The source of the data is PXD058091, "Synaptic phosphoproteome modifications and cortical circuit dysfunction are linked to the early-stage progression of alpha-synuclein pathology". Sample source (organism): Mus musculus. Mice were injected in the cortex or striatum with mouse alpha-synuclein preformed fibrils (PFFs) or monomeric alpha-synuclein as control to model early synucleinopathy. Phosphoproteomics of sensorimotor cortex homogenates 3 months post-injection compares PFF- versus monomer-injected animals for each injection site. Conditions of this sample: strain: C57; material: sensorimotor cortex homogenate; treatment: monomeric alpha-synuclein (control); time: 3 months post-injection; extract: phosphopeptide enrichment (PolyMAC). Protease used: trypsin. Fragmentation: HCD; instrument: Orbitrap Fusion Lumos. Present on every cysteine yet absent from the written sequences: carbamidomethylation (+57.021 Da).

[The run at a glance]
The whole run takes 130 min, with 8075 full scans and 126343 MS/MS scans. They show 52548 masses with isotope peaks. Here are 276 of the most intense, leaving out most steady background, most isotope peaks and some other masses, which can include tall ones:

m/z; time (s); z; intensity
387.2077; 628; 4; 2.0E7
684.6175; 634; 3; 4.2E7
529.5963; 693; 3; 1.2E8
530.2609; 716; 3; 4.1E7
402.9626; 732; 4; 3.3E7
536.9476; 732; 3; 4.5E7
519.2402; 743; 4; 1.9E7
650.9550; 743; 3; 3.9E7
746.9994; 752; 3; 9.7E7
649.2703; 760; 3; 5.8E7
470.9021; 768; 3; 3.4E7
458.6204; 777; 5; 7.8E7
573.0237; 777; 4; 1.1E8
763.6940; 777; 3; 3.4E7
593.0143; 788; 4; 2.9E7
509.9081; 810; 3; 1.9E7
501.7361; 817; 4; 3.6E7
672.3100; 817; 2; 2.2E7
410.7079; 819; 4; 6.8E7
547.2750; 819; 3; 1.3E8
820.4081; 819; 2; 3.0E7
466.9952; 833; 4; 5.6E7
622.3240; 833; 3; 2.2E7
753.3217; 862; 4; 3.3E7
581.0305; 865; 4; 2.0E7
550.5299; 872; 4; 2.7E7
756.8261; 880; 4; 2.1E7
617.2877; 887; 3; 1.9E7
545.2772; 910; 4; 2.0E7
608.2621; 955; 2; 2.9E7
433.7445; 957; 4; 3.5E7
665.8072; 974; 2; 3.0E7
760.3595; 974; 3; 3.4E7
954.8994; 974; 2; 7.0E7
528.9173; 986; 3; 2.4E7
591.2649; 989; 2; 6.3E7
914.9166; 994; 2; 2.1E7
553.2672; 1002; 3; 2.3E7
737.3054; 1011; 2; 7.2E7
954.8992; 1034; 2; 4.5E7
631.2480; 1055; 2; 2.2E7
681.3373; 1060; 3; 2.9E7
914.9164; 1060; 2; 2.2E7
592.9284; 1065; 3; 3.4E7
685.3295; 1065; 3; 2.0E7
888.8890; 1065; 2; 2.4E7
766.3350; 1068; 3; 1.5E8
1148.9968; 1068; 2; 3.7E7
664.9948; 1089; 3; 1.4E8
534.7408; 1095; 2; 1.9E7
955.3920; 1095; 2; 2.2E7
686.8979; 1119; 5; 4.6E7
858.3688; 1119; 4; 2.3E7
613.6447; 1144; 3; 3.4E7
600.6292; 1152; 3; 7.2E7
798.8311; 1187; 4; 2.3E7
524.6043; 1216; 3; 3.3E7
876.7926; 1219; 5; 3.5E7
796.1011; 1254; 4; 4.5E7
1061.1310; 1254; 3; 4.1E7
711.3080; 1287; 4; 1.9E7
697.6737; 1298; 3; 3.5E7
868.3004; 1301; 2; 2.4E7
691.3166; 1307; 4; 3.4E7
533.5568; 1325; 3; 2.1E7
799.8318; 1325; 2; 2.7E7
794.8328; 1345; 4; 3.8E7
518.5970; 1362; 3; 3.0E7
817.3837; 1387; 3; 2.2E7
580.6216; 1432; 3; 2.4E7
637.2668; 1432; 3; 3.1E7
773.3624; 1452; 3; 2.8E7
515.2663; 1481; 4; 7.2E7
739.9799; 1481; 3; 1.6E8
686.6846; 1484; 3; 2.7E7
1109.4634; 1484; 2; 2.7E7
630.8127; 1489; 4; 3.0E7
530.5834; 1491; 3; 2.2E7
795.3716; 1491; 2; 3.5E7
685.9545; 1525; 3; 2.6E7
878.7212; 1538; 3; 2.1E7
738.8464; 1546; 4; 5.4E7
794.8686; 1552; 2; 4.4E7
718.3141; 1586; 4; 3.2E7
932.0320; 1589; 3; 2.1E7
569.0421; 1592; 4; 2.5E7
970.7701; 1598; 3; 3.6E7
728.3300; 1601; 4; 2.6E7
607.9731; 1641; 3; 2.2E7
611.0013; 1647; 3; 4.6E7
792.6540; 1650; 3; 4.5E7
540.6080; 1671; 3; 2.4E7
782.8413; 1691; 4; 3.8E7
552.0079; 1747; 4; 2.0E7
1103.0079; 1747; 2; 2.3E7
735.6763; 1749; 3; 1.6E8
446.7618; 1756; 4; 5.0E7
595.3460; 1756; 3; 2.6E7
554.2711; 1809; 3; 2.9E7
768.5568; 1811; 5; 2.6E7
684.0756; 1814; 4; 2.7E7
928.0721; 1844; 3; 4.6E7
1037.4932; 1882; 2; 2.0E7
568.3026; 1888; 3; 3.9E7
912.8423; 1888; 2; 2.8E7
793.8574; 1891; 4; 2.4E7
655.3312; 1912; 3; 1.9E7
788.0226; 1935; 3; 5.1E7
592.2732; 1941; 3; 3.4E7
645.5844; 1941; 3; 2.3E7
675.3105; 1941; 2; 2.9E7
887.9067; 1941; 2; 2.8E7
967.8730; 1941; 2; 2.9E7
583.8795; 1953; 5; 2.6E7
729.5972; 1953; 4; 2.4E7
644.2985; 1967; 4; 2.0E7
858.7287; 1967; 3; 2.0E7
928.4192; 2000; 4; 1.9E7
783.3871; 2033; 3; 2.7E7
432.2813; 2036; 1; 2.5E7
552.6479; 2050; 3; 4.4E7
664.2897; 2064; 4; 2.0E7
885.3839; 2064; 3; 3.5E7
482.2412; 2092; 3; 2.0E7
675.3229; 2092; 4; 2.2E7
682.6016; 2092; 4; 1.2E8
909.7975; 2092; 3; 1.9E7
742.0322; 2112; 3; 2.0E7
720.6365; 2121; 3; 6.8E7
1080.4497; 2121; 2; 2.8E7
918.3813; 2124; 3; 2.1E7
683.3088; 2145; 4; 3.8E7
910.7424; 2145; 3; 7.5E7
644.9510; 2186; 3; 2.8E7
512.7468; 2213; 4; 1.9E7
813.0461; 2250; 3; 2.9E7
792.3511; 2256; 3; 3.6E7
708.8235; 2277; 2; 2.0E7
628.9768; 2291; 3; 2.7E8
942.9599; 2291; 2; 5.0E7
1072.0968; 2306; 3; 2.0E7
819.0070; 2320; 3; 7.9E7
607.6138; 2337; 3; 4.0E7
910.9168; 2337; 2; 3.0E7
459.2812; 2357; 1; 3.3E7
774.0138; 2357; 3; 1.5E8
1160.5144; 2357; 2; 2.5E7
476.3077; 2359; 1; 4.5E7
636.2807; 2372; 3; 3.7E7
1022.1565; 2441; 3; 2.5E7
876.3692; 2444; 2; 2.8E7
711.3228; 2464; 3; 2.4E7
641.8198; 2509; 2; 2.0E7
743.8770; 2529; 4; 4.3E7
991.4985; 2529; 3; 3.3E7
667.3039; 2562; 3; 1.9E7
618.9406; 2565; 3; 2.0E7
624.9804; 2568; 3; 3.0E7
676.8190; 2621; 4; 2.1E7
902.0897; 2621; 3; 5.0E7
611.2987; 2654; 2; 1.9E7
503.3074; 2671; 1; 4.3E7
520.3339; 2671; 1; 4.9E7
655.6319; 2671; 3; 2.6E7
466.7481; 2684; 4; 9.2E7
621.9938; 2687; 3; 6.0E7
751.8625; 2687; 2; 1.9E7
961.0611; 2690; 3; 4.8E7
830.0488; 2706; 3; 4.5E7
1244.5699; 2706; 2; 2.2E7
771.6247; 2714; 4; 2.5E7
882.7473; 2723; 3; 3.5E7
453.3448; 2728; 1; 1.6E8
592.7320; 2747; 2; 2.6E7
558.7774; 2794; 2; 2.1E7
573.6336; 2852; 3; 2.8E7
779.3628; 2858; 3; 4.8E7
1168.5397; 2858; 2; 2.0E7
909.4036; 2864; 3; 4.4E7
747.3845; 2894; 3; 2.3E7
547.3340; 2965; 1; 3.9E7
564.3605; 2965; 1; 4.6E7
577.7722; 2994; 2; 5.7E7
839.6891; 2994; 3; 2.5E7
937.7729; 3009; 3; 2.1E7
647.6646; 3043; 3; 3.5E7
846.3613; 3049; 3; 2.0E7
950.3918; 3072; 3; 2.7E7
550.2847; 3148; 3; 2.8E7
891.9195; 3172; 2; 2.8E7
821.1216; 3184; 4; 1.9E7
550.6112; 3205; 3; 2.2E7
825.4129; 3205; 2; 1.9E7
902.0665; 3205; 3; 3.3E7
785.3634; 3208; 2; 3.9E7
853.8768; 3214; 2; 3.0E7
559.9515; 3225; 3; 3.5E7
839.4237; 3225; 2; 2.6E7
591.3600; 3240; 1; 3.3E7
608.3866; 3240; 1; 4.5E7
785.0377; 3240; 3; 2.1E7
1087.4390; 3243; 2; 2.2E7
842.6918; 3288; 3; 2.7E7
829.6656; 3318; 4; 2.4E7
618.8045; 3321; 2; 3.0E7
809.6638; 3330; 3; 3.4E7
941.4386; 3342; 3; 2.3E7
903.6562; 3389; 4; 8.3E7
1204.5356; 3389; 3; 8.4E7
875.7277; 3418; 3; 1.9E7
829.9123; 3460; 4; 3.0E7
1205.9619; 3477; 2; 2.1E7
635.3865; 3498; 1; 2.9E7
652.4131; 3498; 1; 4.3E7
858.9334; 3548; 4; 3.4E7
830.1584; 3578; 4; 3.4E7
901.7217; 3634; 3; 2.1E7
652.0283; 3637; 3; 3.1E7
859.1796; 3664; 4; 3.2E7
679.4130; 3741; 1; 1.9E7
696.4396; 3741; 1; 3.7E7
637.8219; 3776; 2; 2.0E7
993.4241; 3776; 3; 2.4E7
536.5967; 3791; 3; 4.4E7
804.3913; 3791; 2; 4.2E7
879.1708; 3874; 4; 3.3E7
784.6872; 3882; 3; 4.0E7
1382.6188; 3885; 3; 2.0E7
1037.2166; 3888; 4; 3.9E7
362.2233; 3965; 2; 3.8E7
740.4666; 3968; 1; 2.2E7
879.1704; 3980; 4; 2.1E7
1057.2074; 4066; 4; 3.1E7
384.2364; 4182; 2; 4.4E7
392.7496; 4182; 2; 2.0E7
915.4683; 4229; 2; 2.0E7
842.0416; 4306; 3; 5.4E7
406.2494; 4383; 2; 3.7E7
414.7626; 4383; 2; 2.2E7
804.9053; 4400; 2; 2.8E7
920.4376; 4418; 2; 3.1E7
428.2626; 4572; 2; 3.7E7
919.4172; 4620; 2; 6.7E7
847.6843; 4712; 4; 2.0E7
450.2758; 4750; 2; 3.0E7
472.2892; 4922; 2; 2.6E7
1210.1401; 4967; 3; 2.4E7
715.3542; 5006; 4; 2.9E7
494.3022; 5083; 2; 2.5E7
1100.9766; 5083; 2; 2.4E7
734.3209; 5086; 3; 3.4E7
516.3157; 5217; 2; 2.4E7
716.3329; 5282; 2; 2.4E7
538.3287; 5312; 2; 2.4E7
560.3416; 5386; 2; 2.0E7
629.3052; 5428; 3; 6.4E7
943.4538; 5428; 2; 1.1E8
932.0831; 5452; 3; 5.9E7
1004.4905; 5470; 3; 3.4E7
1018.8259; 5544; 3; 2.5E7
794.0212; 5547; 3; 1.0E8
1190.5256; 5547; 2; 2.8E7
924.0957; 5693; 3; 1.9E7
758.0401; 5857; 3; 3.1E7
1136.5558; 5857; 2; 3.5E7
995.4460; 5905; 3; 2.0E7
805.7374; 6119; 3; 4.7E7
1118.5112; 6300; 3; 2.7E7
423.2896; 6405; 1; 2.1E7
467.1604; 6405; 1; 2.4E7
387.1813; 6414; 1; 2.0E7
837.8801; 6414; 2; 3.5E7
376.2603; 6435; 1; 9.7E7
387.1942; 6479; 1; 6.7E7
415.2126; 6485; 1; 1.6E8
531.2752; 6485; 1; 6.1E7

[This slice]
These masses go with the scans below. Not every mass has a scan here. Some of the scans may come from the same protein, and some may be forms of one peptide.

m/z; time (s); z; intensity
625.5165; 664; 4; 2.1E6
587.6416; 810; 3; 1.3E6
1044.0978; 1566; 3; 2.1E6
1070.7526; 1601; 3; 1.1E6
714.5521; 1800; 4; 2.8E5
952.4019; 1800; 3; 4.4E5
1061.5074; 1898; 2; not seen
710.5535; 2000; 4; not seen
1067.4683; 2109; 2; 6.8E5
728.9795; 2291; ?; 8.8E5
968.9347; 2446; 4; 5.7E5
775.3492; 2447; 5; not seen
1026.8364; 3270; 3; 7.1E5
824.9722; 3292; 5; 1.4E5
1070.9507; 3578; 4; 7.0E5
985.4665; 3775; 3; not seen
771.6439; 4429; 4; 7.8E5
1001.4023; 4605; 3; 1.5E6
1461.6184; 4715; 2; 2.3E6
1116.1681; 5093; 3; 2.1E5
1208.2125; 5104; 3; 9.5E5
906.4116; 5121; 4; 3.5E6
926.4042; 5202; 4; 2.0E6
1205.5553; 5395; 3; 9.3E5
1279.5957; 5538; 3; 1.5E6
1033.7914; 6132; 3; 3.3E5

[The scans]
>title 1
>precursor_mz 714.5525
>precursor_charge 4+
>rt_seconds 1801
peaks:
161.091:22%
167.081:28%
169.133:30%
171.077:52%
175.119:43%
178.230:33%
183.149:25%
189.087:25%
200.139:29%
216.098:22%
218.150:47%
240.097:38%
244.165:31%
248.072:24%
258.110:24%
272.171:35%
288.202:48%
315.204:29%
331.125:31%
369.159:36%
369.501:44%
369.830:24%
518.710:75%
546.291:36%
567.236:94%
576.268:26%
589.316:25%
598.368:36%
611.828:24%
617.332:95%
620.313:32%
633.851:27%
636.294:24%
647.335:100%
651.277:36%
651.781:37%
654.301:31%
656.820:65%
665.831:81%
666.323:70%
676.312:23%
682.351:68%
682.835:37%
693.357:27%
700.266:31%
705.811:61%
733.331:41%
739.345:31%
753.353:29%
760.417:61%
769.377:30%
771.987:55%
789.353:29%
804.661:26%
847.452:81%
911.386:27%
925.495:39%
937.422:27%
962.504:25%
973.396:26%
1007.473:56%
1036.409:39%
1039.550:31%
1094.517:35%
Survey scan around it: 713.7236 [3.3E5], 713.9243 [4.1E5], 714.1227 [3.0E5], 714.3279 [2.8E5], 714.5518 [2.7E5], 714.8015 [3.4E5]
Fragment ions:
  218.150 y2+
  546.291 y5+
  647.335 y6+
  760.417 y7+
  847.452 y8+
  1007.473 y9+
  1094.517 y10+
  973.396 y19++
  700.266 b13++
  200.139 y2-H2O+
  676.312 y13-H2O++
  1036.409 b10-H3PO4+
  518.710 b10-H3PO4++
  567.236 b11-H3PO4++
  651.277 b13-H3PO4++
  331.125 internal-TND
  651.781 b13-H3PO4++ 13C
Possible peptides:
  GM(+15.99)HM(+15.99)HQVGGS(+79.97)PPASSTSSCSLTNDVAK 0.90

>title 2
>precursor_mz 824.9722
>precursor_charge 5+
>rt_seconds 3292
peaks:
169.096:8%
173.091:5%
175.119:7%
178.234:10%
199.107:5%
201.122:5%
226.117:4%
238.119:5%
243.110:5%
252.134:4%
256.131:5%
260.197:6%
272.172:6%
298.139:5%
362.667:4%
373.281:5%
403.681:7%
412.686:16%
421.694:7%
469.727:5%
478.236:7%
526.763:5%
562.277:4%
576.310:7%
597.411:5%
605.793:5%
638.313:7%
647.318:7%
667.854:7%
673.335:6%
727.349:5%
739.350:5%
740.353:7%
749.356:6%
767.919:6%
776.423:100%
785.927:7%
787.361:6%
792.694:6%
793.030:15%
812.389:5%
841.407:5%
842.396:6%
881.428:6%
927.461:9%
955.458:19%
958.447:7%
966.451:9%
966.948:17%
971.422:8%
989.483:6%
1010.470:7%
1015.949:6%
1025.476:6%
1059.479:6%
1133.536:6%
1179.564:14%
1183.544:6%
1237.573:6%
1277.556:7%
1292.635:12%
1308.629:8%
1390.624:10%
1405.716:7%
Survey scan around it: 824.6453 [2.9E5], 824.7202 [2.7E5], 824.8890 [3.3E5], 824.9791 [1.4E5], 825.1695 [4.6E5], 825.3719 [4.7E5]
Fragment ions:
  175.119 y1+
  421.694 b8++
  955.458 b9+
  478.236 b9++
  526.763 b10++
  562.277 b11++
  605.793 b12++
  966.451 y18-H2O++
  966.948 y18-NH3++
  412.686 b8-H2O++
  647.318 b13-H3PO4++
  739.350 b15-H3PO4++
  927.461 a9+
  238.119 internal-PAS-H2O
  256.131 internal-PAS
Possible peptides:
  SRGEHSSTLPAST(+79.97)PSYTSGTSPTSLSSLEEDSDSSPSRR 0.15
  SRGEHSSTLPASTPSYTSGTSPTSLSSLEEDSDSS(+79.97)PSRR 0.10
  SRGEHSSTLPASTPSYTSGTSPTSLSSLEEDSDSSPS(+79.97)RR 0.10
The site of the modification is ambiguous.

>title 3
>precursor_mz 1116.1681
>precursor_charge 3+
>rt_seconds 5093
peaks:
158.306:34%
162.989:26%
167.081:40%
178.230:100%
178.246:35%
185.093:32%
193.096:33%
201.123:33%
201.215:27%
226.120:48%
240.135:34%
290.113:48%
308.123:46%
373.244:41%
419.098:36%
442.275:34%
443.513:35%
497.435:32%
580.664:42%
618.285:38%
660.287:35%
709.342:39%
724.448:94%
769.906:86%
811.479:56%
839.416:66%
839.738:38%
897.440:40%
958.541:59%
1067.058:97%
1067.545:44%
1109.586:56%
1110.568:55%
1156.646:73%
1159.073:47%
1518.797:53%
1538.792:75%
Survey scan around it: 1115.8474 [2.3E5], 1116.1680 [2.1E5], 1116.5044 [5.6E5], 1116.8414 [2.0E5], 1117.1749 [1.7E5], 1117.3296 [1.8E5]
Fragment ions:
  442.275 y4+
  724.448 y7+
  811.479 y8+
  958.541 y9+
  1156.646 y11+
  308.123 b3+
  1538.792 y15-H3PO4+
  769.906 y15-H3PO4++
  1109.586 y22-H3PO4++
  290.113 b3-H2O+
  193.096 a2+
Possible peptides:
  GYSYFTGSS(+79.97)PPLSPSTPSES(+79.97)PTFSPGKLGPR at M+1 0.35
  GYSYFTGSS(+79.97)PPLSPSTPS(+79.97)ESPTFSPGKLGPR at M+1 0.10
  GYSYFTGSSPPLS(+79.97)PSTPSES(+79.97)PTFSPGKLGPR at M+1 0.05
  GYSYFT(+79.97)GSSPPLSPSTPSES(+79.97)PTFSPGKLGPR at M+1 0.05
The site of the modification is ambiguous.

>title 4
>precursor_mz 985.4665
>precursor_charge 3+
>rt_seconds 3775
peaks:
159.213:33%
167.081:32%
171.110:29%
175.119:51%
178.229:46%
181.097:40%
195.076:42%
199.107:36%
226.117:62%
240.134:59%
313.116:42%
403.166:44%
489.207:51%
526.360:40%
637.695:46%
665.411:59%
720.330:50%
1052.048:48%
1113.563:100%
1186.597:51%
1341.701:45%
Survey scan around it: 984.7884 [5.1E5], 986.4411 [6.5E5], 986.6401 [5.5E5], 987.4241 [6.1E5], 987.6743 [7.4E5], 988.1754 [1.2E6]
Fragment ions: none
Possible peptides: no confident match

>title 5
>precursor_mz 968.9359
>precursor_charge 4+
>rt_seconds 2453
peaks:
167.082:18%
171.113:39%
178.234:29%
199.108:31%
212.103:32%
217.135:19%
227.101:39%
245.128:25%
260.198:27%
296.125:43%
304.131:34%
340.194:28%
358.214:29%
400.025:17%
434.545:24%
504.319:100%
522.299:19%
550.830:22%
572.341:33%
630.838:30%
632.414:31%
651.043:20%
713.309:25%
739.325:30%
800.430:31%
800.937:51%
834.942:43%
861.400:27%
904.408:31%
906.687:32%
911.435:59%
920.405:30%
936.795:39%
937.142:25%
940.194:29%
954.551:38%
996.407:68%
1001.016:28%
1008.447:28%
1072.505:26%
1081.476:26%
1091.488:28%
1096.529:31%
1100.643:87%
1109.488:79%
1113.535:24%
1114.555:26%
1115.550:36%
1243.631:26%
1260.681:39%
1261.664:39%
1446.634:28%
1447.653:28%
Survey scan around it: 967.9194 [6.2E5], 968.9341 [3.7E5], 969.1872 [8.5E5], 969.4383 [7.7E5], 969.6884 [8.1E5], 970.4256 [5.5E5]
Fragment ions:
  260.198 y2+
  504.319 y4+
  632.414 y5+
  1100.643 y9+
  550.830 y9++
  1260.681 y10+
  630.838 y10++
  800.430 y13++
  199.108 b2+
  996.407 b10+
  1109.488 b11+
  1243.631 y10-NH3+
  834.942 y14-H3PO4++
  296.125 b3-H2O+
  1091.488 b11-H2O+
  171.113 a2+
  358.214 internal-PFI
  800.937 y13++ 13C
Possible peptides:
  TPDGGHSSQEIKSETSSNPS(+79.97)S(+79.97)PEICPNKEKPFIK 0.25
  TPDGGHSSQEIKSETSS(+79.97)NPSS(+79.97)PEICPNKEKPFIK 0.20
  TPDGGHSSQEIKSETS(+79.97)SNPSS(+79.97)PEICPNKEKPFIK 0.15
  TPDGGHSSQEIKS(+79.97)ETSSNPSS(+79.97)PEICPNKEKPFIK 0.10
The site of the modification is ambiguous.

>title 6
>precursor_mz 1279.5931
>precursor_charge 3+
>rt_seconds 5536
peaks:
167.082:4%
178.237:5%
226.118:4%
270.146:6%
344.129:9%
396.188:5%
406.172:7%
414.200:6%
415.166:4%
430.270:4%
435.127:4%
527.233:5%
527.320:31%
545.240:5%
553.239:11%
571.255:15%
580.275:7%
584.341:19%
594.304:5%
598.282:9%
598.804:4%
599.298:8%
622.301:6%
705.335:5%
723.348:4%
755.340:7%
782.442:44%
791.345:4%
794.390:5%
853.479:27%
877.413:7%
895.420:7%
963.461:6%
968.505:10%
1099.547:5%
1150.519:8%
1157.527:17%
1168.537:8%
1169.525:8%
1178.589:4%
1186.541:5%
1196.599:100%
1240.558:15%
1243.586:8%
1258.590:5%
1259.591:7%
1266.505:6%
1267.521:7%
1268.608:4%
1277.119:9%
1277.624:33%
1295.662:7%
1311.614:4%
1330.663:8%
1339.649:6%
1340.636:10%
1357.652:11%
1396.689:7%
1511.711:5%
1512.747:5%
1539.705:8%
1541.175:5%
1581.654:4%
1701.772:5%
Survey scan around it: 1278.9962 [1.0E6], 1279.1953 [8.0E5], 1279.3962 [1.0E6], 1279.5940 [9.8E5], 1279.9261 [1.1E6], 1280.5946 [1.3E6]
Fragment ions:
  430.270 y4+
  527.320 y5+
  584.341 y6+
  782.442 y8+
  853.479 y9+
  968.505 y10+
  1099.547 y11+
  1196.599 y12+
  598.804 y12++
  1295.662 y13+
  1277.119 y25++
  1178.589 y12-H2O+
  1268.608 y25-NH3++
  435.127 b4-H2O+
  1186.541 b12-H3PO4+
  1266.505 b12-H2O+
  226.118 internal-QP
  270.146 internal-APT
  344.129 internal-PMD
  414.200 internal-PSTQ
  415.166 internal-PMDA
  598.282 internal-PSPSTQ
  622.301 internal-PPGPSW
Possible peptides:
  TS(+79.97)PSSFPSPSTQPPGPSWTATFDTVPMDAPTGPPVSK 0.40
  TSPSSFPS(+79.97)PSTQPPGPSWTATFDTVPMDAPTGPPVSK 0.20
  TSPSSFPSPS(+79.97)TQPPGPSWTATFDTVPMDAPTGPPVSK 0.10
  TSPS(+79.97)SFPSPSTQPPGPSWTATFDTVPMDAPTGPPVSK 0.10
The site of the modification is ambiguous.

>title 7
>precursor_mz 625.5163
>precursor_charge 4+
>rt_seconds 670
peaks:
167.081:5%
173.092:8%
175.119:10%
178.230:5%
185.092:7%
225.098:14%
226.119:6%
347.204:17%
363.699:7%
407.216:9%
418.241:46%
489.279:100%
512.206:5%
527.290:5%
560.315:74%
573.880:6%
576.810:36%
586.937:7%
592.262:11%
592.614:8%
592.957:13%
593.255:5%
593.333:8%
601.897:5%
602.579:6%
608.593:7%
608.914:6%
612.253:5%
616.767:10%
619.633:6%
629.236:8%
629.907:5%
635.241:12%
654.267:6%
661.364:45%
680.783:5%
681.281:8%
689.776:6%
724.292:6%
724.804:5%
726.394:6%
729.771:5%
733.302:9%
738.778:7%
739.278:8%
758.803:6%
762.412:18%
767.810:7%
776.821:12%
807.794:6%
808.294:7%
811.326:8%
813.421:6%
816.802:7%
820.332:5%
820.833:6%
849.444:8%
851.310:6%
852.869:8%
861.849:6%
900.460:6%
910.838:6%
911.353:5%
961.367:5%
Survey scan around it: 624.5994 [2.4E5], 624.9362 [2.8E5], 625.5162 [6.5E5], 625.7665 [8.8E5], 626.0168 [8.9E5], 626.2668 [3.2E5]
Fragment ions:
  175.119 y1+
  347.204 y3+
  418.241 y4+
  489.279 y5+
  560.315 y6+
  661.364 y7+
  762.412 y8+
  849.444 y9+
  225.098 b2+
  738.778 b14++
  654.267 b13-H3PO4++
  729.771 b14-H2O++
  733.302 b15-H3PO4++
  776.821 b16-H3PO4++
  816.802 b16-H2O++
  820.332 b17-H3PO4++
  910.838 b18-H2O++
  961.367 b19-H2O++
  173.092 internal-AT
  739.278 b14++ 13C
  820.833 b17-H3PO4++ 13C
Possible peptides:
  HSDSGS(+79.97)DSKHDATASSSTTAAATAR 0.30
  HSDSGSDS(+79.97)KHDATASSSTTAAATAR 0.30
  HSDS(+79.97)GSDSKHDATASSSTTAAATAR 0.25
  HSDSGSDSKHDAT(+79.97)ASSSTTAAATAR 0.10
The site of the modification is ambiguous.

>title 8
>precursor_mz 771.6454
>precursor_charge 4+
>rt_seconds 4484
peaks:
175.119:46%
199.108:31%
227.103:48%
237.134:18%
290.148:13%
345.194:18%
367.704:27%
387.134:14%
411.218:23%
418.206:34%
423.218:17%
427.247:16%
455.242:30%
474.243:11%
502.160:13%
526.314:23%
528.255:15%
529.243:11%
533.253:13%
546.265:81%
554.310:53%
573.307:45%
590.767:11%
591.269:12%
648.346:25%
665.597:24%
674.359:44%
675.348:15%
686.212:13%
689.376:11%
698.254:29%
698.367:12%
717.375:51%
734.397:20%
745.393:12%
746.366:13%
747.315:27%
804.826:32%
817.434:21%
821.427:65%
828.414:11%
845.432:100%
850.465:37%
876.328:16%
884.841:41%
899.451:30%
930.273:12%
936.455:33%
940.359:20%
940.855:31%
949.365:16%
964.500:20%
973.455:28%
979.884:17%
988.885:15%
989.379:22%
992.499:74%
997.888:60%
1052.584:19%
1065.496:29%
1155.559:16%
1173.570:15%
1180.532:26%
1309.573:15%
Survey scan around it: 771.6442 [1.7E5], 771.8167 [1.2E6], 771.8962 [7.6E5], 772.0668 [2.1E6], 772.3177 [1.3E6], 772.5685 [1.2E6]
Fragment ions:
  573.307 y5+
  745.393 y7+
  1052.584 y10+
  899.451 y16++
  675.348 y25++++
  973.455 b9+
  1173.570 b11+
  850.465 y16-H3PO4++
  528.255 b10-NH3++
  1155.559 b11-H2O+
Possible peptides:
  KQELANSSDVTLPDRPLS(+79.97)PPLTAPPTMK 0.60

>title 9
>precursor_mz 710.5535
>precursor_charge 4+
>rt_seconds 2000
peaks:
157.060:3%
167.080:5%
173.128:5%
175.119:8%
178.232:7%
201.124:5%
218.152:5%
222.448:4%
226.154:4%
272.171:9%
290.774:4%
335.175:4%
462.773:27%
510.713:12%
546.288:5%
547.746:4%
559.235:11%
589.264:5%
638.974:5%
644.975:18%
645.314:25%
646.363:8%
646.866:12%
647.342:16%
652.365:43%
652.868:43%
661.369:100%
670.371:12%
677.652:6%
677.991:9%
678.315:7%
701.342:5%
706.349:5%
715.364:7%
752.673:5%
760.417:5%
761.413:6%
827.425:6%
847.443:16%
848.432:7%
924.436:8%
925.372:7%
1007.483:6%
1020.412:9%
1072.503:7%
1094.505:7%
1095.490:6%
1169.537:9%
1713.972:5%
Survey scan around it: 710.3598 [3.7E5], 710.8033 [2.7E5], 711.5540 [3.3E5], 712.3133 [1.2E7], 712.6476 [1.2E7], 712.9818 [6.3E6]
Compared with scan 1, this peptide measures about 16.00 Da lighter. The peaks in common include that scan's y2+, y5+, y6+, y7+, y8+, y9+ and y10+.
Fragment ions:
  218.152 y2+
  546.288 y5+
  647.342 y6+
  760.417 y7+
  847.443 y8+
  1007.483 y9+
  1094.505 y10+
  201.124 y2-NH3+
  924.436 y19-H3PO4++
  1020.412 b10-H3PO4+
  510.713 b10-H3PO4++
  559.235 b11-H3PO4++
Possible peptides:
  GMHM(+15.99)HQVGGS(+79.97)PPASSTSSCSLTNDVAK 0.50
  GM(+15.99)HMHQVGGS(+79.97)PPASSTSSCSLTNDVAK 0.40
The site of the modification is ambiguous.

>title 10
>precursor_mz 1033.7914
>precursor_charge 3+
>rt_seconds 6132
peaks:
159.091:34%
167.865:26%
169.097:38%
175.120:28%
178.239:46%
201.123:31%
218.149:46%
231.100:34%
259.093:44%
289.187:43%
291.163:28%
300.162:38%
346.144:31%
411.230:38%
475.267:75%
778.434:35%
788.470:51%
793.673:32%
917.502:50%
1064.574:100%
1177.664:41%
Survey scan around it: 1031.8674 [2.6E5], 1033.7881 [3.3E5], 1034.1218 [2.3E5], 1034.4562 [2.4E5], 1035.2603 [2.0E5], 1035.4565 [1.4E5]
Fragment ions:
  218.149 y2+
  289.187 y3+
  475.267 y4+
  788.470 y7+
  917.502 y8+
  1064.574 y9+
  1177.664 y10+
  201.123 y2-NH3+
  231.100 internal-ET
  259.093 internal-EE
  159.091 imm W
Possible peptides:
  VGAGS(+79.97)QTVETGS(+79.97)ETEEEAIFESLIWAAK 0.15
  VGAGS(+79.97)QT(+79.97)VETGSETEEEAIFESLIWAAK 0.10
  VGAGSQT(+79.97)VETGS(+79.97)ETEEEAIFESLIWAAK 0.10
  VGAGS(+79.97)QTVET(+79.97)GSETEEEAIFESLIWAAK 0.10
The site of the modification is ambiguous.

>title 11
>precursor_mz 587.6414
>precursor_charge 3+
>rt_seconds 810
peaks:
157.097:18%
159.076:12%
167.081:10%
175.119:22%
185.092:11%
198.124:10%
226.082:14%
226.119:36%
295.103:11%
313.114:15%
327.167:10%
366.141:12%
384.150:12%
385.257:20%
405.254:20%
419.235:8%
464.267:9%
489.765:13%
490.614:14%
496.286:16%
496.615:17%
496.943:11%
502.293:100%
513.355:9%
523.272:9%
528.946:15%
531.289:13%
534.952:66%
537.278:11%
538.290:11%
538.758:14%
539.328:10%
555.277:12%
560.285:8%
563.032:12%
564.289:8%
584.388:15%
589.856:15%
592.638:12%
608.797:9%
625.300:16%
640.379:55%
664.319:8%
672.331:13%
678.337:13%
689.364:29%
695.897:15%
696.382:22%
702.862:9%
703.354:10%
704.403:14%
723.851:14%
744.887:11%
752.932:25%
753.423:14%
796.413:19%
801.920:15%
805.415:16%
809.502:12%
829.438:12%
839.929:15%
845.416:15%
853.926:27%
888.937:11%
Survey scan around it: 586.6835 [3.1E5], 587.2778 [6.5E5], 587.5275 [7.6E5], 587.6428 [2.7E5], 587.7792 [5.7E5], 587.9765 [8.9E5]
Fragment ions:
  175.119 y1+
  385.257 y3+
  513.355 y4+
  584.388 y5+
  809.502 y7+
  405.254 y7++
  689.364 y12++
  801.920 y14++
  534.952 y14+++
  159.076 b2+
  539.328 y10-H3PO4++
  589.856 y11-H3PO4++
  640.379 y12-H3PO4++
  704.403 y13-H3PO4++
  744.887 y13-NH3++
  752.932 y14-H3PO4++
  327.167 internal-PQT
Possible peptides:
  ASPQTTKAS(+79.97)PQAKPLR 0.98

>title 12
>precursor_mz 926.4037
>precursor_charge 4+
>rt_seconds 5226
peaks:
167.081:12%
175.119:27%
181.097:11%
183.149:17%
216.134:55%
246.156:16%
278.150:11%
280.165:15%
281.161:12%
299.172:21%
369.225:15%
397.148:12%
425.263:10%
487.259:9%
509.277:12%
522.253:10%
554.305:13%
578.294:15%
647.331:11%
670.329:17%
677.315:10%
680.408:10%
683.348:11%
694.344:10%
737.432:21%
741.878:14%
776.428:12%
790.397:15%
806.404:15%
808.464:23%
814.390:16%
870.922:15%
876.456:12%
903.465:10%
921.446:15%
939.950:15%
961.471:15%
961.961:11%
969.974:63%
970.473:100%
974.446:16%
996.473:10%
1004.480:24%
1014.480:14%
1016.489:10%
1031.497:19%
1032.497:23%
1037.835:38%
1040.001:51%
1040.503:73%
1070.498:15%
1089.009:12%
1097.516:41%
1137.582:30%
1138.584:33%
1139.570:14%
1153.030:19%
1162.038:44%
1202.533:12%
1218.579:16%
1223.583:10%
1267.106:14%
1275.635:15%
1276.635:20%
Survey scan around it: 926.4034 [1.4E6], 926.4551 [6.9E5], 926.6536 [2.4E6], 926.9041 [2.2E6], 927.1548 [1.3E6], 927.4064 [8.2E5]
Fragment ions:
  175.119 y1+
  425.263 y3+
  554.305 y4+
  683.348 y5+
  814.390 y6+
  1014.480 y8+
  741.878 y12++
  806.404 y13++
  870.922 y14++
  921.446 y15++
  969.974 y16++
  216.134 b2+
  397.148 b3+
  1004.480 y17-H3PO4++
  1040.001 y18-H3PO4++
  1097.516 y19-H3PO4++
  1162.038 y20-H3PO4++
  1218.579 y21-H3PO4++
  1267.106 y22-H3PO4++
  299.172 b3-H3PO4+
  974.446 b9-H3PO4+
  970.473 y16++ 13C
  1040.503 y18-H3PO4++ 13C
Possible peptides:
  SKT(+79.97)PPSNLS(+79.97)PIEDAS(+79.97)PTEELRQAAEMEELHR 0.90

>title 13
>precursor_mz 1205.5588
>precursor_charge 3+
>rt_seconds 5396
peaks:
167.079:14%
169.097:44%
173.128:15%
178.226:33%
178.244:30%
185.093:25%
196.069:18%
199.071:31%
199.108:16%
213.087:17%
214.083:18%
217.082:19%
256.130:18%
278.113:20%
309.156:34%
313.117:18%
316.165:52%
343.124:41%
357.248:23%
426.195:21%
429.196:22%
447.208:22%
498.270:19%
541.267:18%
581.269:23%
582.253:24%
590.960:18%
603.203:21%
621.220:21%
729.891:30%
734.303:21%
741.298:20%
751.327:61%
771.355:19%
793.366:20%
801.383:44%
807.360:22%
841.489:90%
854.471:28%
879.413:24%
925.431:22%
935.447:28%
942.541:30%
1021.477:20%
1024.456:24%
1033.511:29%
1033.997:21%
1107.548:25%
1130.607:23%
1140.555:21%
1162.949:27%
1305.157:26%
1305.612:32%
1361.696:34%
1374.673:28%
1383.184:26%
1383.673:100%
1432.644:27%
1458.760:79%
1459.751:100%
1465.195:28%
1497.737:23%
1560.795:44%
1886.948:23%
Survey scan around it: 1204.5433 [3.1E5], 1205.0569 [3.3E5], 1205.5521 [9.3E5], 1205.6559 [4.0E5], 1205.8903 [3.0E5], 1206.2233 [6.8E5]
Fragment ions:
  357.248 y3+
  841.489 y8+
  942.541 y9+
  1130.607 y11+
  1361.696 y14+
  1458.760 y15+
  729.891 y15++
  1886.948 y19+
  751.327 b7+
  935.447 y19-NH3++
  1383.184 y27-H3PO4++
  214.083 b3-H2O+
  343.124 b4-H2O+
  621.220 b6-NH3+
  734.303 b7-NH3+
  316.165 internal-PAF
  429.196 internal-PTET
  447.208 internal-PAFM
  1459.751 y15+ 13C
Possible peptides:
  SGSEYNLPAFMSLYS(+79.97)PTETPSGSSTTPSSGRPLK at M+1 0.45
  SGSEYNLPAFMS(+79.97)LYSPTETPSGSSTTPSSGRPLK at M+1 0.10
The site of the modification is ambiguous.

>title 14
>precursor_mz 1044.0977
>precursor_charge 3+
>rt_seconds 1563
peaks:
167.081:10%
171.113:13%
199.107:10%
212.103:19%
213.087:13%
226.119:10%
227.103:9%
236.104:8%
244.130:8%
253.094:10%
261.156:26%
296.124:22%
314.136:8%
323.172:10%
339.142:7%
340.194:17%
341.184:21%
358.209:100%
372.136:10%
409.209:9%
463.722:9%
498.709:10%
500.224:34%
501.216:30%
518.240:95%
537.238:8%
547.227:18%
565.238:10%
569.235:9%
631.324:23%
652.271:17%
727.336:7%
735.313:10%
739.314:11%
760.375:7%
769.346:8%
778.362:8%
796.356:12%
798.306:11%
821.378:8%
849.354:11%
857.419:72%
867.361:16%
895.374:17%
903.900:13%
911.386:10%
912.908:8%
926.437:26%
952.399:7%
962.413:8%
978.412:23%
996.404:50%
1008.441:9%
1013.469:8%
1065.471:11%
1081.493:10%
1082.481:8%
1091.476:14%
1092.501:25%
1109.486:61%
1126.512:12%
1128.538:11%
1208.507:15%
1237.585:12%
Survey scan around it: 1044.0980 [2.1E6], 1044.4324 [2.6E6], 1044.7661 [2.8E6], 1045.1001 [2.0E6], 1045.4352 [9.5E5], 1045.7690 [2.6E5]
Fragment ions:
  261.156 y2+
  358.209 y3+
  518.240 y4+
  631.324 y5+
  760.375 y6+
  857.419 y7+
  1208.507 y10+
  199.107 b2+
  314.136 b3+
  565.238 b6+
  652.271 b7+
  867.361 b9+
  996.404 b10+
  498.709 b10++
  1109.486 b11+
  1237.585 b12+
  727.336 b14++
  821.378 b16++
  244.130 y2-NH3+
  341.184 y3-NH3+
  501.216 y4-NH3+
  926.437 y8-H3PO4+
  463.722 y8-H3PO4++
  1013.469 y9-H3PO4+
  962.413 y17-H3PO4++
  296.124 b3-H2O+
  547.227 b6-H2O+
  849.354 b9-H2O+
  1091.476 b11-H2O+
  769.346 b15-NH3++
  912.908 b18-H3PO4++
  171.113 a2+
  1081.493 a11+
  212.103 internal-NP
  213.087 internal-PD
  227.103 internal-PE
  339.142 internal-GGHS
  372.136 internal-CPN
Possible peptides:
  TPDGGHSSQEIKSETSS(+79.97)NPSS(+79.97)PEICPNK 0.70
  TPDGGHSSQEIKSETS(+79.97)SNPSS(+79.97)PEICPNK 0.15
  TPDGGHSSQEIKSET(+79.97)SSNPSS(+79.97)PEICPNK 0.05
The site of the modification is ambiguous.

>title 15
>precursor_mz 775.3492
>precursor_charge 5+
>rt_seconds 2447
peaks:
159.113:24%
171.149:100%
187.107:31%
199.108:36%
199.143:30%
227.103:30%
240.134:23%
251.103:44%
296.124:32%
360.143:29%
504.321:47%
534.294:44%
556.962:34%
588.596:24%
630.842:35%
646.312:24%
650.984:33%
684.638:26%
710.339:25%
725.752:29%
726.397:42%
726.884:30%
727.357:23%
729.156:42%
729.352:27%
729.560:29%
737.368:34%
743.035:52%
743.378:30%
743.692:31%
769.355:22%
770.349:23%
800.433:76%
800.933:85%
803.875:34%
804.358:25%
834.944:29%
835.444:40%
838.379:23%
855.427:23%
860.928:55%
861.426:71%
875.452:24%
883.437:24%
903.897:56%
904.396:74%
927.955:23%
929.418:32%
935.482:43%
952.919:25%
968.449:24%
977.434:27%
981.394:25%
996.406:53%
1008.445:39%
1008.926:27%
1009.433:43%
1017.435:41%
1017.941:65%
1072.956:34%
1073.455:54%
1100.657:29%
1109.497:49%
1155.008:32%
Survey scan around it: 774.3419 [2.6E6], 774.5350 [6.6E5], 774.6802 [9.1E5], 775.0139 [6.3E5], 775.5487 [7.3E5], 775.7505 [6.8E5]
Fragment ions:
  504.321 y4+
  1100.657 y9+
  630.842 y10++
  800.433 y13++
  650.984 y16+++
  199.108 b2+
  996.406 b10+
  1109.497 b11+
  834.944 y14-H3PO4++
  296.124 b3-H2O+
  769.355 b15-NH3++
  800.933 y13++ 13C
  835.444 y14-H3PO4++ 13C
Possible peptides:
  TPDGGHSSQEIKSETSS(+79.97)NPSS(+79.97)PEICPNKEKPFIK 0.20
  TPDGGHSSQEIKSETSSNPS(+79.97)S(+79.97)PEICPNKEKPFIK 0.20
  TPDGGHSSQEIKSETS(+79.97)SNPSS(+79.97)PEICPNKEKPFIK 0.15
  TPDGGHSSQEIKS(+79.97)ETSSNPSS(+79.97)PEICPNKEKPFIK 0.15
The site of the modification is ambiguous.

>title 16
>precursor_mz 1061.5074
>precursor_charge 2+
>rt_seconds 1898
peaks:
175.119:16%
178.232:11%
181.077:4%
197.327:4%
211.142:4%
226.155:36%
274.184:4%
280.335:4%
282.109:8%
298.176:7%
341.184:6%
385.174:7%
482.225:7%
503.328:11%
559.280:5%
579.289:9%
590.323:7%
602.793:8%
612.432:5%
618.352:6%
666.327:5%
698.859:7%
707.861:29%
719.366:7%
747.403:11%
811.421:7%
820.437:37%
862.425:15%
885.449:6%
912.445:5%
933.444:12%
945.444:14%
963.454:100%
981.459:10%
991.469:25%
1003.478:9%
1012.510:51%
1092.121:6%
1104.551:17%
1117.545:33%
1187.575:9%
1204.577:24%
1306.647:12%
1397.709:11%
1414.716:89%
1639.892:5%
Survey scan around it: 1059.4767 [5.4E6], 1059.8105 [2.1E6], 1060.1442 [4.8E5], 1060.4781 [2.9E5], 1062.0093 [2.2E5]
Fragment ions:
  175.119 y1+
  590.323 y5+
  719.366 y6+
  1117.545 y10+
  559.280 y10++
  1204.577 y11+
  602.793 y11++
  1414.716 y13+
  707.861 y13++
  820.437 y15++
  1003.478 y9-NH3+
  698.859 y13-H2O++
  811.421 y15-H2O++
  385.174 b4-H3PO4+
  482.225 b5-H3PO4+
  1012.510 precursor-H3PO4++
  211.142 internal-PL
  226.155 internal-PK
  298.176 internal-PLS
  341.184 internal-DPK
Possible peptides:
  S(+79.97)LSDPKPLSPTAEESAKER 0.50
  SLS(+79.97)DPKPLSPTAEESAKER 0.40
The site of the modification is ambiguous.

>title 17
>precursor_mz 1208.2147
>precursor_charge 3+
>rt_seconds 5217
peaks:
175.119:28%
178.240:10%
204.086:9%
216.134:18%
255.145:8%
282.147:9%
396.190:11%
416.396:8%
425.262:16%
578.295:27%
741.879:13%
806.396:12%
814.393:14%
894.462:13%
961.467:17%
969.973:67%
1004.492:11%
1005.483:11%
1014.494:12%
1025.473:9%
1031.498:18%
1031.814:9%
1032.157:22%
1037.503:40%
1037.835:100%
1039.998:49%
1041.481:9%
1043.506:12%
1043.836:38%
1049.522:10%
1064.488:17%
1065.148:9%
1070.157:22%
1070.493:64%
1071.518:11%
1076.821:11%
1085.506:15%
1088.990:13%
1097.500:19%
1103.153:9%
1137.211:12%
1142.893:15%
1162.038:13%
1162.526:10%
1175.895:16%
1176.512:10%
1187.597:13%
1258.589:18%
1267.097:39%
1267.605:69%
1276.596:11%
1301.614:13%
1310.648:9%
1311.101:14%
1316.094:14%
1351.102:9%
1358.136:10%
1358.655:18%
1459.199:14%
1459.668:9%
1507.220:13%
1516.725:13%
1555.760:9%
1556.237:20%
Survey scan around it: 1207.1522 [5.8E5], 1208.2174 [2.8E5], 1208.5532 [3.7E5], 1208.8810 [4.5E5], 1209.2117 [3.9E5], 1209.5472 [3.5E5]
Fragment ions:
  175.119 y1+
  425.262 y3+
  814.393 y6+
  1085.506 y9+
  741.879 y12++
  806.396 y13++
  969.973 y16++
  1088.990 y18++
  1316.094 y22++
  216.134 b2+
  961.467 y16-NH3++
  1039.998 y18-H3PO4++
  1162.038 y20-H3PO4++
  1267.097 y22-H3PO4++
  1351.102 y23-NH3++
  894.462 b9-H3PO4+
  282.147 internal-PPS
  396.190 internal-PPSN
  1267.605 y22-H3PO4++ 13C
Possible peptides:
  SKT(+79.97)PPSNLSPIEDAS(+79.97)PTEELRQAAEMEELHR 0.45
  SKTPPSNLS(+79.97)PIEDAS(+79.97)PTEELRQAAEMEELHR 0.30
  SKTPPS(+79.97)NLSPIEDAS(+79.97)PTEELRQAAEMEELHR 0.10
The site of the modification is ambiguous.

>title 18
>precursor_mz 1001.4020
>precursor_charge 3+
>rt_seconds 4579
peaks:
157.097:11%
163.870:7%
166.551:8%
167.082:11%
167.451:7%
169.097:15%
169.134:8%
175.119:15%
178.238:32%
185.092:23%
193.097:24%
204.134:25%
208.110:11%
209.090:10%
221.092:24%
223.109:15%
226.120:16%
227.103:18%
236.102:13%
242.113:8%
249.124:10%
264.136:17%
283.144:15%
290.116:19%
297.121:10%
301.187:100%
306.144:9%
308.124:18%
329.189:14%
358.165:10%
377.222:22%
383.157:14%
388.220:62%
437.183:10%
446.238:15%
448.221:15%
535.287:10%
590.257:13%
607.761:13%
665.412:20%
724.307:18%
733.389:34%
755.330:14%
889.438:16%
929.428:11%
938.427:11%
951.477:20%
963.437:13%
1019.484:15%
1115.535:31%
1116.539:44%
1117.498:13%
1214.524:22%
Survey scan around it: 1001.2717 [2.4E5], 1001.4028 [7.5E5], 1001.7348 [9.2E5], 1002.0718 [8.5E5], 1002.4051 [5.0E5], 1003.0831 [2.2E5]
Fragment ions:
  204.134 y2+
  301.187 y3+
  388.220 y4+
  535.287 y5+
  733.389 y7+
  221.092 b2+
  308.124 b3+
  1115.535 y11-H3PO4+
  938.427 y18-NH3++
  290.116 b3-H2O+
  193.097 a2+
  242.113 internal-SPG
Possible peptides:
  GYSYFT(+79.97)GS(+79.97)SPPLSPSTPSES(+79.97)PTFSPGK 0.35
  GYSY(+79.97)FTGS(+79.97)SPPLSPSTPSES(+79.97)PTFSPGK 0.15
  GYSY(+79.97)FT(+79.97)GSSPPLSPSTPSES(+79.97)PTFSPGK 0.10
  GYSYFT(+79.97)GS(+79.97)SPPLSPSTPS(+79.97)ESPTFSPGK 0.10
The site of the modification is ambiguous.

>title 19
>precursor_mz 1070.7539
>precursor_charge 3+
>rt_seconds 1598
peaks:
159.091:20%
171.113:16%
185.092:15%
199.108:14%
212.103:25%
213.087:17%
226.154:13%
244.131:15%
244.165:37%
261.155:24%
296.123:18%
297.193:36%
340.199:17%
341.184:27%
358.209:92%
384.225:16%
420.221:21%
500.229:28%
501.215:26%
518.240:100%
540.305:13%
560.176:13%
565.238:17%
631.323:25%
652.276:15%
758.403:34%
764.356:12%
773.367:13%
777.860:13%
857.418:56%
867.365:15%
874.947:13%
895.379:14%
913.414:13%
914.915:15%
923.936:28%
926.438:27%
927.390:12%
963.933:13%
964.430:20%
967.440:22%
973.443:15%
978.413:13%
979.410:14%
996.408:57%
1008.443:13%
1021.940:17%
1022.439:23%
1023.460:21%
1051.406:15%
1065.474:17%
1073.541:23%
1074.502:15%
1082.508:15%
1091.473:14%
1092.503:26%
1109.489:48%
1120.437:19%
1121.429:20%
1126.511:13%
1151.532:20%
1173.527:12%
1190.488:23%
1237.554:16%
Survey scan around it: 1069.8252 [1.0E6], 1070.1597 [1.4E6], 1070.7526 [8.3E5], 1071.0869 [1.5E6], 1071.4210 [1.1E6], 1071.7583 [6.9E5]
Fragment ions:
  261.155 y2+
  358.209 y3+
  518.240 y4+
  631.323 y5+
  857.418 y7+
  199.108 b2+
  565.238 b6+
  652.276 b7+
  867.365 b9+
  996.408 b10+
  1109.489 b11+
  777.860 b15++
  244.131 y2-NH3+
  340.199 y3-H2O+
  341.184 y3-NH3+
  500.229 y4-H2O+
  501.215 y4-NH3+
  926.438 y8-H3PO4+
  1190.488 y10-H3PO4+
  296.123 b3-H2O+
  1091.473 b11-H2O+
  171.113 a2+
  185.092 internal-PD-CO
  212.103 internal-NP
  213.087 internal-PD
Possible peptides:
  TPDGGHSSQEIKSETSS(+79.97)NPS(+79.97)S(+79.97)PEICPNK 0.45
  TPDGGHSSQEIKSETS(+79.97)SNPS(+79.97)S(+79.97)PEICPNK 0.30
  TPDGGHSSQEIKS(+79.97)ETSSNPS(+79.97)S(+79.97)PEICPNK 0.05
  TPDGGHSSQEIKSET(+79.97)SSNPS(+79.97)S(+79.97)PEICPNK 0.05
The site of the modification is ambiguous.

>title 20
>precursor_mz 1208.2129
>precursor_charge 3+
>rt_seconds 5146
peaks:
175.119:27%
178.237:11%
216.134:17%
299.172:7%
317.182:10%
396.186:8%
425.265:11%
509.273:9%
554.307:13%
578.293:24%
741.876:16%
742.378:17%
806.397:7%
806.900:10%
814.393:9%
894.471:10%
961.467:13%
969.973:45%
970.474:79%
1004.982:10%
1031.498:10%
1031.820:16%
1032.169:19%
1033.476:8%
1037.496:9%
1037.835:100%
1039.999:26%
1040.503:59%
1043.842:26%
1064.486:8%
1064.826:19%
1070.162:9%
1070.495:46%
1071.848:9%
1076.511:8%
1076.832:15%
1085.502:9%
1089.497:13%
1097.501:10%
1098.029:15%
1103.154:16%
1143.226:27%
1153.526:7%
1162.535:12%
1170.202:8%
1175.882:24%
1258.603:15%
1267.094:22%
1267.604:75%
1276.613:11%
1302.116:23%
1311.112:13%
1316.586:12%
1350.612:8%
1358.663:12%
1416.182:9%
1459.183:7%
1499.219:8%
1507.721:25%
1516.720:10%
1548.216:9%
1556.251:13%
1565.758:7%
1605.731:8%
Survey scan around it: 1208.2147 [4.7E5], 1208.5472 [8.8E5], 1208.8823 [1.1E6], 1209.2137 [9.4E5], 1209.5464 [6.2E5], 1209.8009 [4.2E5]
Compared with scan 12, this peptide measures about 79.97 Da lighter. Shared peaks include that scan's b2+, y1+, y3+, y4+, y6+, y12++, y13++ and y16++. Shifted by that mass: scan 12's b3+ to 317.182.
Fragment ions:
  175.119 y1+
  425.265 y3+
  554.307 y4+
  814.393 y6+
  1085.502 y9+
  741.876 y12++
  806.397 y13++
  969.973 y16++
  216.134 b2+
  317.182 b3+
  1089.497 b10+
  961.467 y16-NH3++
  1039.999 y18-H3PO4++
  1097.501 y19-H3PO4++
  1267.094 y22-H3PO4++
  1350.612 y23-H3PO4++
  299.172 b3-H2O+
  894.471 b9-H3PO4+
  396.186 internal-PPSN
  509.273 internal-PPSNL
  742.378 y12++ 13C
  806.900 y13++ 13C
  970.474 y16++ 13C
  1040.503 y18-H3PO4++ 13C
Possible peptides:
  SKTPPSNLS(+79.97)PIEDAS(+79.97)PTEELRQAAEMEELHR 0.90
  SKTPPS(+79.97)NLSPIEDAS(+79.97)PTEELRQAAEMEELHR 0.05
The site of the modification is ambiguous.

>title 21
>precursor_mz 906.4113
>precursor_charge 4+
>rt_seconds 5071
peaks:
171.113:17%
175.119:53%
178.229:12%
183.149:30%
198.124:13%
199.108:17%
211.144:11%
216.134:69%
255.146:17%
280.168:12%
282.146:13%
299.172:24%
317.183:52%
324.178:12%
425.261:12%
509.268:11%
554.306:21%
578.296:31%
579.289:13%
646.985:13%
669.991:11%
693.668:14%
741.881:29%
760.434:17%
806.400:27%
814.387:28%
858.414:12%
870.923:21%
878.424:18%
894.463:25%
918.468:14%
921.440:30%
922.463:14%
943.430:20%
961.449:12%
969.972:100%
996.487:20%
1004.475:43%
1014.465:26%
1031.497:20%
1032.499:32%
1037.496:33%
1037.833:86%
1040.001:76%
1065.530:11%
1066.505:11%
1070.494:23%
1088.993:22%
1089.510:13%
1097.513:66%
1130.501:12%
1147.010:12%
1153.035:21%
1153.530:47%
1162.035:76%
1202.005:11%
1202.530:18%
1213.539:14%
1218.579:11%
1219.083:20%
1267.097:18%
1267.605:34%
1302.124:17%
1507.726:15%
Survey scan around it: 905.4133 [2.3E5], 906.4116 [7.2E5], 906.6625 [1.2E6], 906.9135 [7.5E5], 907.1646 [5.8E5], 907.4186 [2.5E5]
The same neutral mass as scan 20, at another charge. The peaks in common include scan 20's b10+, y1+, y3+, y4+, y6+, y12++, y13++ and y16++.
Fragment ions:
  175.119 y1+
  425.261 y3+
  554.306 y4+
  814.387 y6+
  943.430 y7+
  1014.465 y8+
  741.881 y12++
  806.400 y13++
  870.923 y14++
  921.440 y15++
  969.972 y16++
  646.985 y16+++
  1088.993 y18++
  216.134 b2+
  317.183 b3+
  1089.510 b10+
  961.449 y16-NH3++
  1004.475 y17-H3PO4++
  1040.001 y18-H3PO4++
  1097.513 y19-H3PO4++
  1162.035 y20-H3PO4++
  1202.005 y20-H2O++
  1202.530 y20-NH3++
  1218.579 y21-H3PO4++
  1267.097 y22-H3PO4++
  198.124 b2-H2O+
  199.108 b2-NH3+
  299.172 b3-H2O+
  894.463 b9-H3PO4+
  183.149 internal-PI-CO
  211.144 internal-PI
  282.146 internal-PPS
  1219.083 y21-H3PO4++ 13C
  1267.605 y22-H3PO4++ 13C
Possible peptides:
  SKTPPSNLS(+79.97)PIEDAS(+79.97)PTEELRQAAEMEELHR 0.70
  SKTPPS(+79.97)NLSPIEDAS(+79.97)PTEELRQAAEMEELHR 0.30
The site of the modification is ambiguous.

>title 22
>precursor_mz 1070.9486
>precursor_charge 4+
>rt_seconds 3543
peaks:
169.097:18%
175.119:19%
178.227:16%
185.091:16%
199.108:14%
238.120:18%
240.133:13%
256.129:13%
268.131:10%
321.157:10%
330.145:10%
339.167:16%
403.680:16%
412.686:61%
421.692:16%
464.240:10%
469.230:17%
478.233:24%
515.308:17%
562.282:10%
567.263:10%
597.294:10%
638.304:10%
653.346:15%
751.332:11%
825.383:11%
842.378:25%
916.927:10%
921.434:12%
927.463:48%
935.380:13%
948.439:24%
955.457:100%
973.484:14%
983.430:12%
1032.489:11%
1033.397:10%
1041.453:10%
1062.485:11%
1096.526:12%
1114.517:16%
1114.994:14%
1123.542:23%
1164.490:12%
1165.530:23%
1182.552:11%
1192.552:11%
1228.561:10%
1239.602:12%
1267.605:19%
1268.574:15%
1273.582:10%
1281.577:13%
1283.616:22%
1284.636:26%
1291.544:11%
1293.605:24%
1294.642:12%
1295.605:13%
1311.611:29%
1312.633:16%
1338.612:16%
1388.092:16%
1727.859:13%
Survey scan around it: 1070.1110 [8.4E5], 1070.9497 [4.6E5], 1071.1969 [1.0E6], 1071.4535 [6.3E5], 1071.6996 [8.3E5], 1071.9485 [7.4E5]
Fragment ions: none
Possible peptides: no reliable match

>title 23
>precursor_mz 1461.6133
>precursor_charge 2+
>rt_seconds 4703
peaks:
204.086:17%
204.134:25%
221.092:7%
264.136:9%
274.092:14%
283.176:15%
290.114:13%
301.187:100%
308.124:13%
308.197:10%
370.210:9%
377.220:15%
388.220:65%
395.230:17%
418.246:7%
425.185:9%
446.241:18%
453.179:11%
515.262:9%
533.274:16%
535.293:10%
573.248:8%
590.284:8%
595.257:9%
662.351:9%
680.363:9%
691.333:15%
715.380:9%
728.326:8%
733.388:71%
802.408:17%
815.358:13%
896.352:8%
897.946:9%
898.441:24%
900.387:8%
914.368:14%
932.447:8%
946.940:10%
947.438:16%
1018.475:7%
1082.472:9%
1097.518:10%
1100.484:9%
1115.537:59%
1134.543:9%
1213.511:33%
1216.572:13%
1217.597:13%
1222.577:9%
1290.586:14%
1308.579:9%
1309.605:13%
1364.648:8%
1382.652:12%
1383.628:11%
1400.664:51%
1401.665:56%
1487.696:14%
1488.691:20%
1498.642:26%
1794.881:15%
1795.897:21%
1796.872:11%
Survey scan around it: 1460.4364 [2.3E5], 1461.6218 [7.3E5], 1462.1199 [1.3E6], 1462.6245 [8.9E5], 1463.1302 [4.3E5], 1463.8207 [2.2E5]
Fragment ions:
  204.134 y2+
  301.187 y3+
  388.220 y4+
  535.293 y5+
  733.388 y7+
  900.387 y8+
  1213.511 y11+
  1498.642 y14+
  946.940 y18++
  221.092 b2+
  308.124 b3+
  283.176 y3-H2O+
  370.210 y4-H2O+
  715.380 y7-H2O+
  802.408 y8-H3PO4+
  1018.475 y10-H3PO4+
  1115.537 y11-H3PO4+
  1400.664 y14-H3PO4+
  1487.696 y15-H3PO4+
  1794.881 y18-H3PO4+
  897.946 y18-H3PO4++
  290.114 b3-H2O+
  453.179 b4-H2O+
  308.197 internal-PPL
  395.230 internal-PPLS
  947.438 y18++ 13C
  1401.665 y14-H3PO4+ 13C
  1488.691 y15-H3PO4+ 13C
  1795.897 y18-H3PO4+ 13C
Possible peptides:
  GYSYFTGSS(+79.97)PPLSPSTPSES(+79.97)PTFSPGK 0.60
  GYSYFTGS(+79.97)SPPLSPSTPSES(+79.97)PTFSPGK 0.25
  GYSYFT(+79.97)GSSPPLSPSTPSES(+79.97)PTFSPGK 0.10
The site of the modification is ambiguous.

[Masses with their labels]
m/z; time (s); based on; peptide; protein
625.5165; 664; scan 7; HSDSGS(+79.97)DSKHDATASSSTTAAATAR (site uncertain); Bsn
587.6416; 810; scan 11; ASPQTTKAS(+79.97)PQAKPLR; Bsn
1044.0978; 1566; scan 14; TPDGGHSSQEIKSETSS(+79.97)NPSS(+79.97)PEICPNK (site uncertain); Rap1gap2
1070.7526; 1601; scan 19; TPDGGHSSQEIKSETSS(+79.97)NPS(+79.97)S(+79.97)PEICPNK (site uncertain); Rap1gap2
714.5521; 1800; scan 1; GM(+15.99)HM(+15.99)HQVGGS(+79.97)PPASSTSSCSLTNDVAK; Rptor
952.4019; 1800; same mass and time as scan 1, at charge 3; GM(+15.99)HM(+15.99)HQVGGS(+79.97)PPASSTSSCSLTNDVAK; Rptor
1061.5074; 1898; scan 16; S(+79.97)LSDPKPLSPTAEESAKER (site uncertain); Bsn
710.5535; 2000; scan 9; GMHM(+15.99)HQVGGS(+79.97)PPASSTSSCSLTNDVAK (site uncertain); Rptor
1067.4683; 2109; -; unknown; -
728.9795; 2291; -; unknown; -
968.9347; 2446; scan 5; TPDGGHSSQEIKSETSSNPS(+79.97)S(+79.97)PEICPNKEKPFIK (only a guess); Rap1gap2, if the peptide is right
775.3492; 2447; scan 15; TPDGGHSSQEIKSETSS(+79.97)NPSS(+79.97)PEICPNKEKPFIK (only a guess); Rap1gap2, if the peptide is right
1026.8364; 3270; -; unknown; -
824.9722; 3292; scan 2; SRGEHSSTLPAST(+79.97)PSYTSGTSPTSLSSLEEDSDSSPSRR (only a guess); Bsn, if the peptide is right
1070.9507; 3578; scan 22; unknown; -
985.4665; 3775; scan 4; unknown; -
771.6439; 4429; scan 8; KQELANSSDVTLPDRPLS(+79.97)PPLTAPPTMK (uncertain); Rap1gap2, if the peptide is right
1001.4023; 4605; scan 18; GYSYFT(+79.97)GS(+79.97)SPPLSPSTPSES(+79.97)PTFSPGK (only a guess); Bsn, if the peptide is right
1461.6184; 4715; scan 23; GYSYFTGSS(+79.97)PPLSPSTPSES(+79.97)PTFSPGK (site uncertain); Bsn
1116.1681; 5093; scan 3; GYSYFTGSS(+79.97)PPLSPSTPSES(+79.97)PTFSPGKLGPR at M+1 (only a guess); Bsn, if the peptide is right
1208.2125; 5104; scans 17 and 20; SKTPPSNLS(+79.97)PIEDAS(+79.97)PTEELRQAAEMEELHR (site uncertain); Bsn
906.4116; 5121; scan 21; SKTPPSNLS(+79.97)PIEDAS(+79.97)PTEELRQAAEMEELHR (site uncertain); Bsn
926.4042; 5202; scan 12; SKT(+79.97)PPSNLS(+79.97)PIEDAS(+79.97)PTEELRQAAEMEELHR; Bsn
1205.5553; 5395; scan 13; SGSEYNLPAFMSLYS(+79.97)PTETPSGSSTTPSSGRPLK at M+1 (only a guess); Bsn, if the peptide is right
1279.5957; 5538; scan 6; TS(+79.97)PSSFPSPSTQPPGPSWTATFDTVPMDAPTGPPVSK (only a guess); Ppp6r1, if the peptide is right
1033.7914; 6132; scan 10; VGAGS(+79.97)QTVETGS(+79.97)ETEEEAIFESLIWAAK (only a guess); Gprasp1, if the peptide is right

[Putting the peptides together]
- Scans 7, 11, 12, 16, 17, 20, 21 and 23: 5 peptides of Protein bassoon (Bsn, O88737). These scans cover residues 592-607, 1100-1130, 1474-1500, 2644-2668 and 2858-2876 of its 3942 residues. Scans 2, 3, 13 and 18 may belong here too.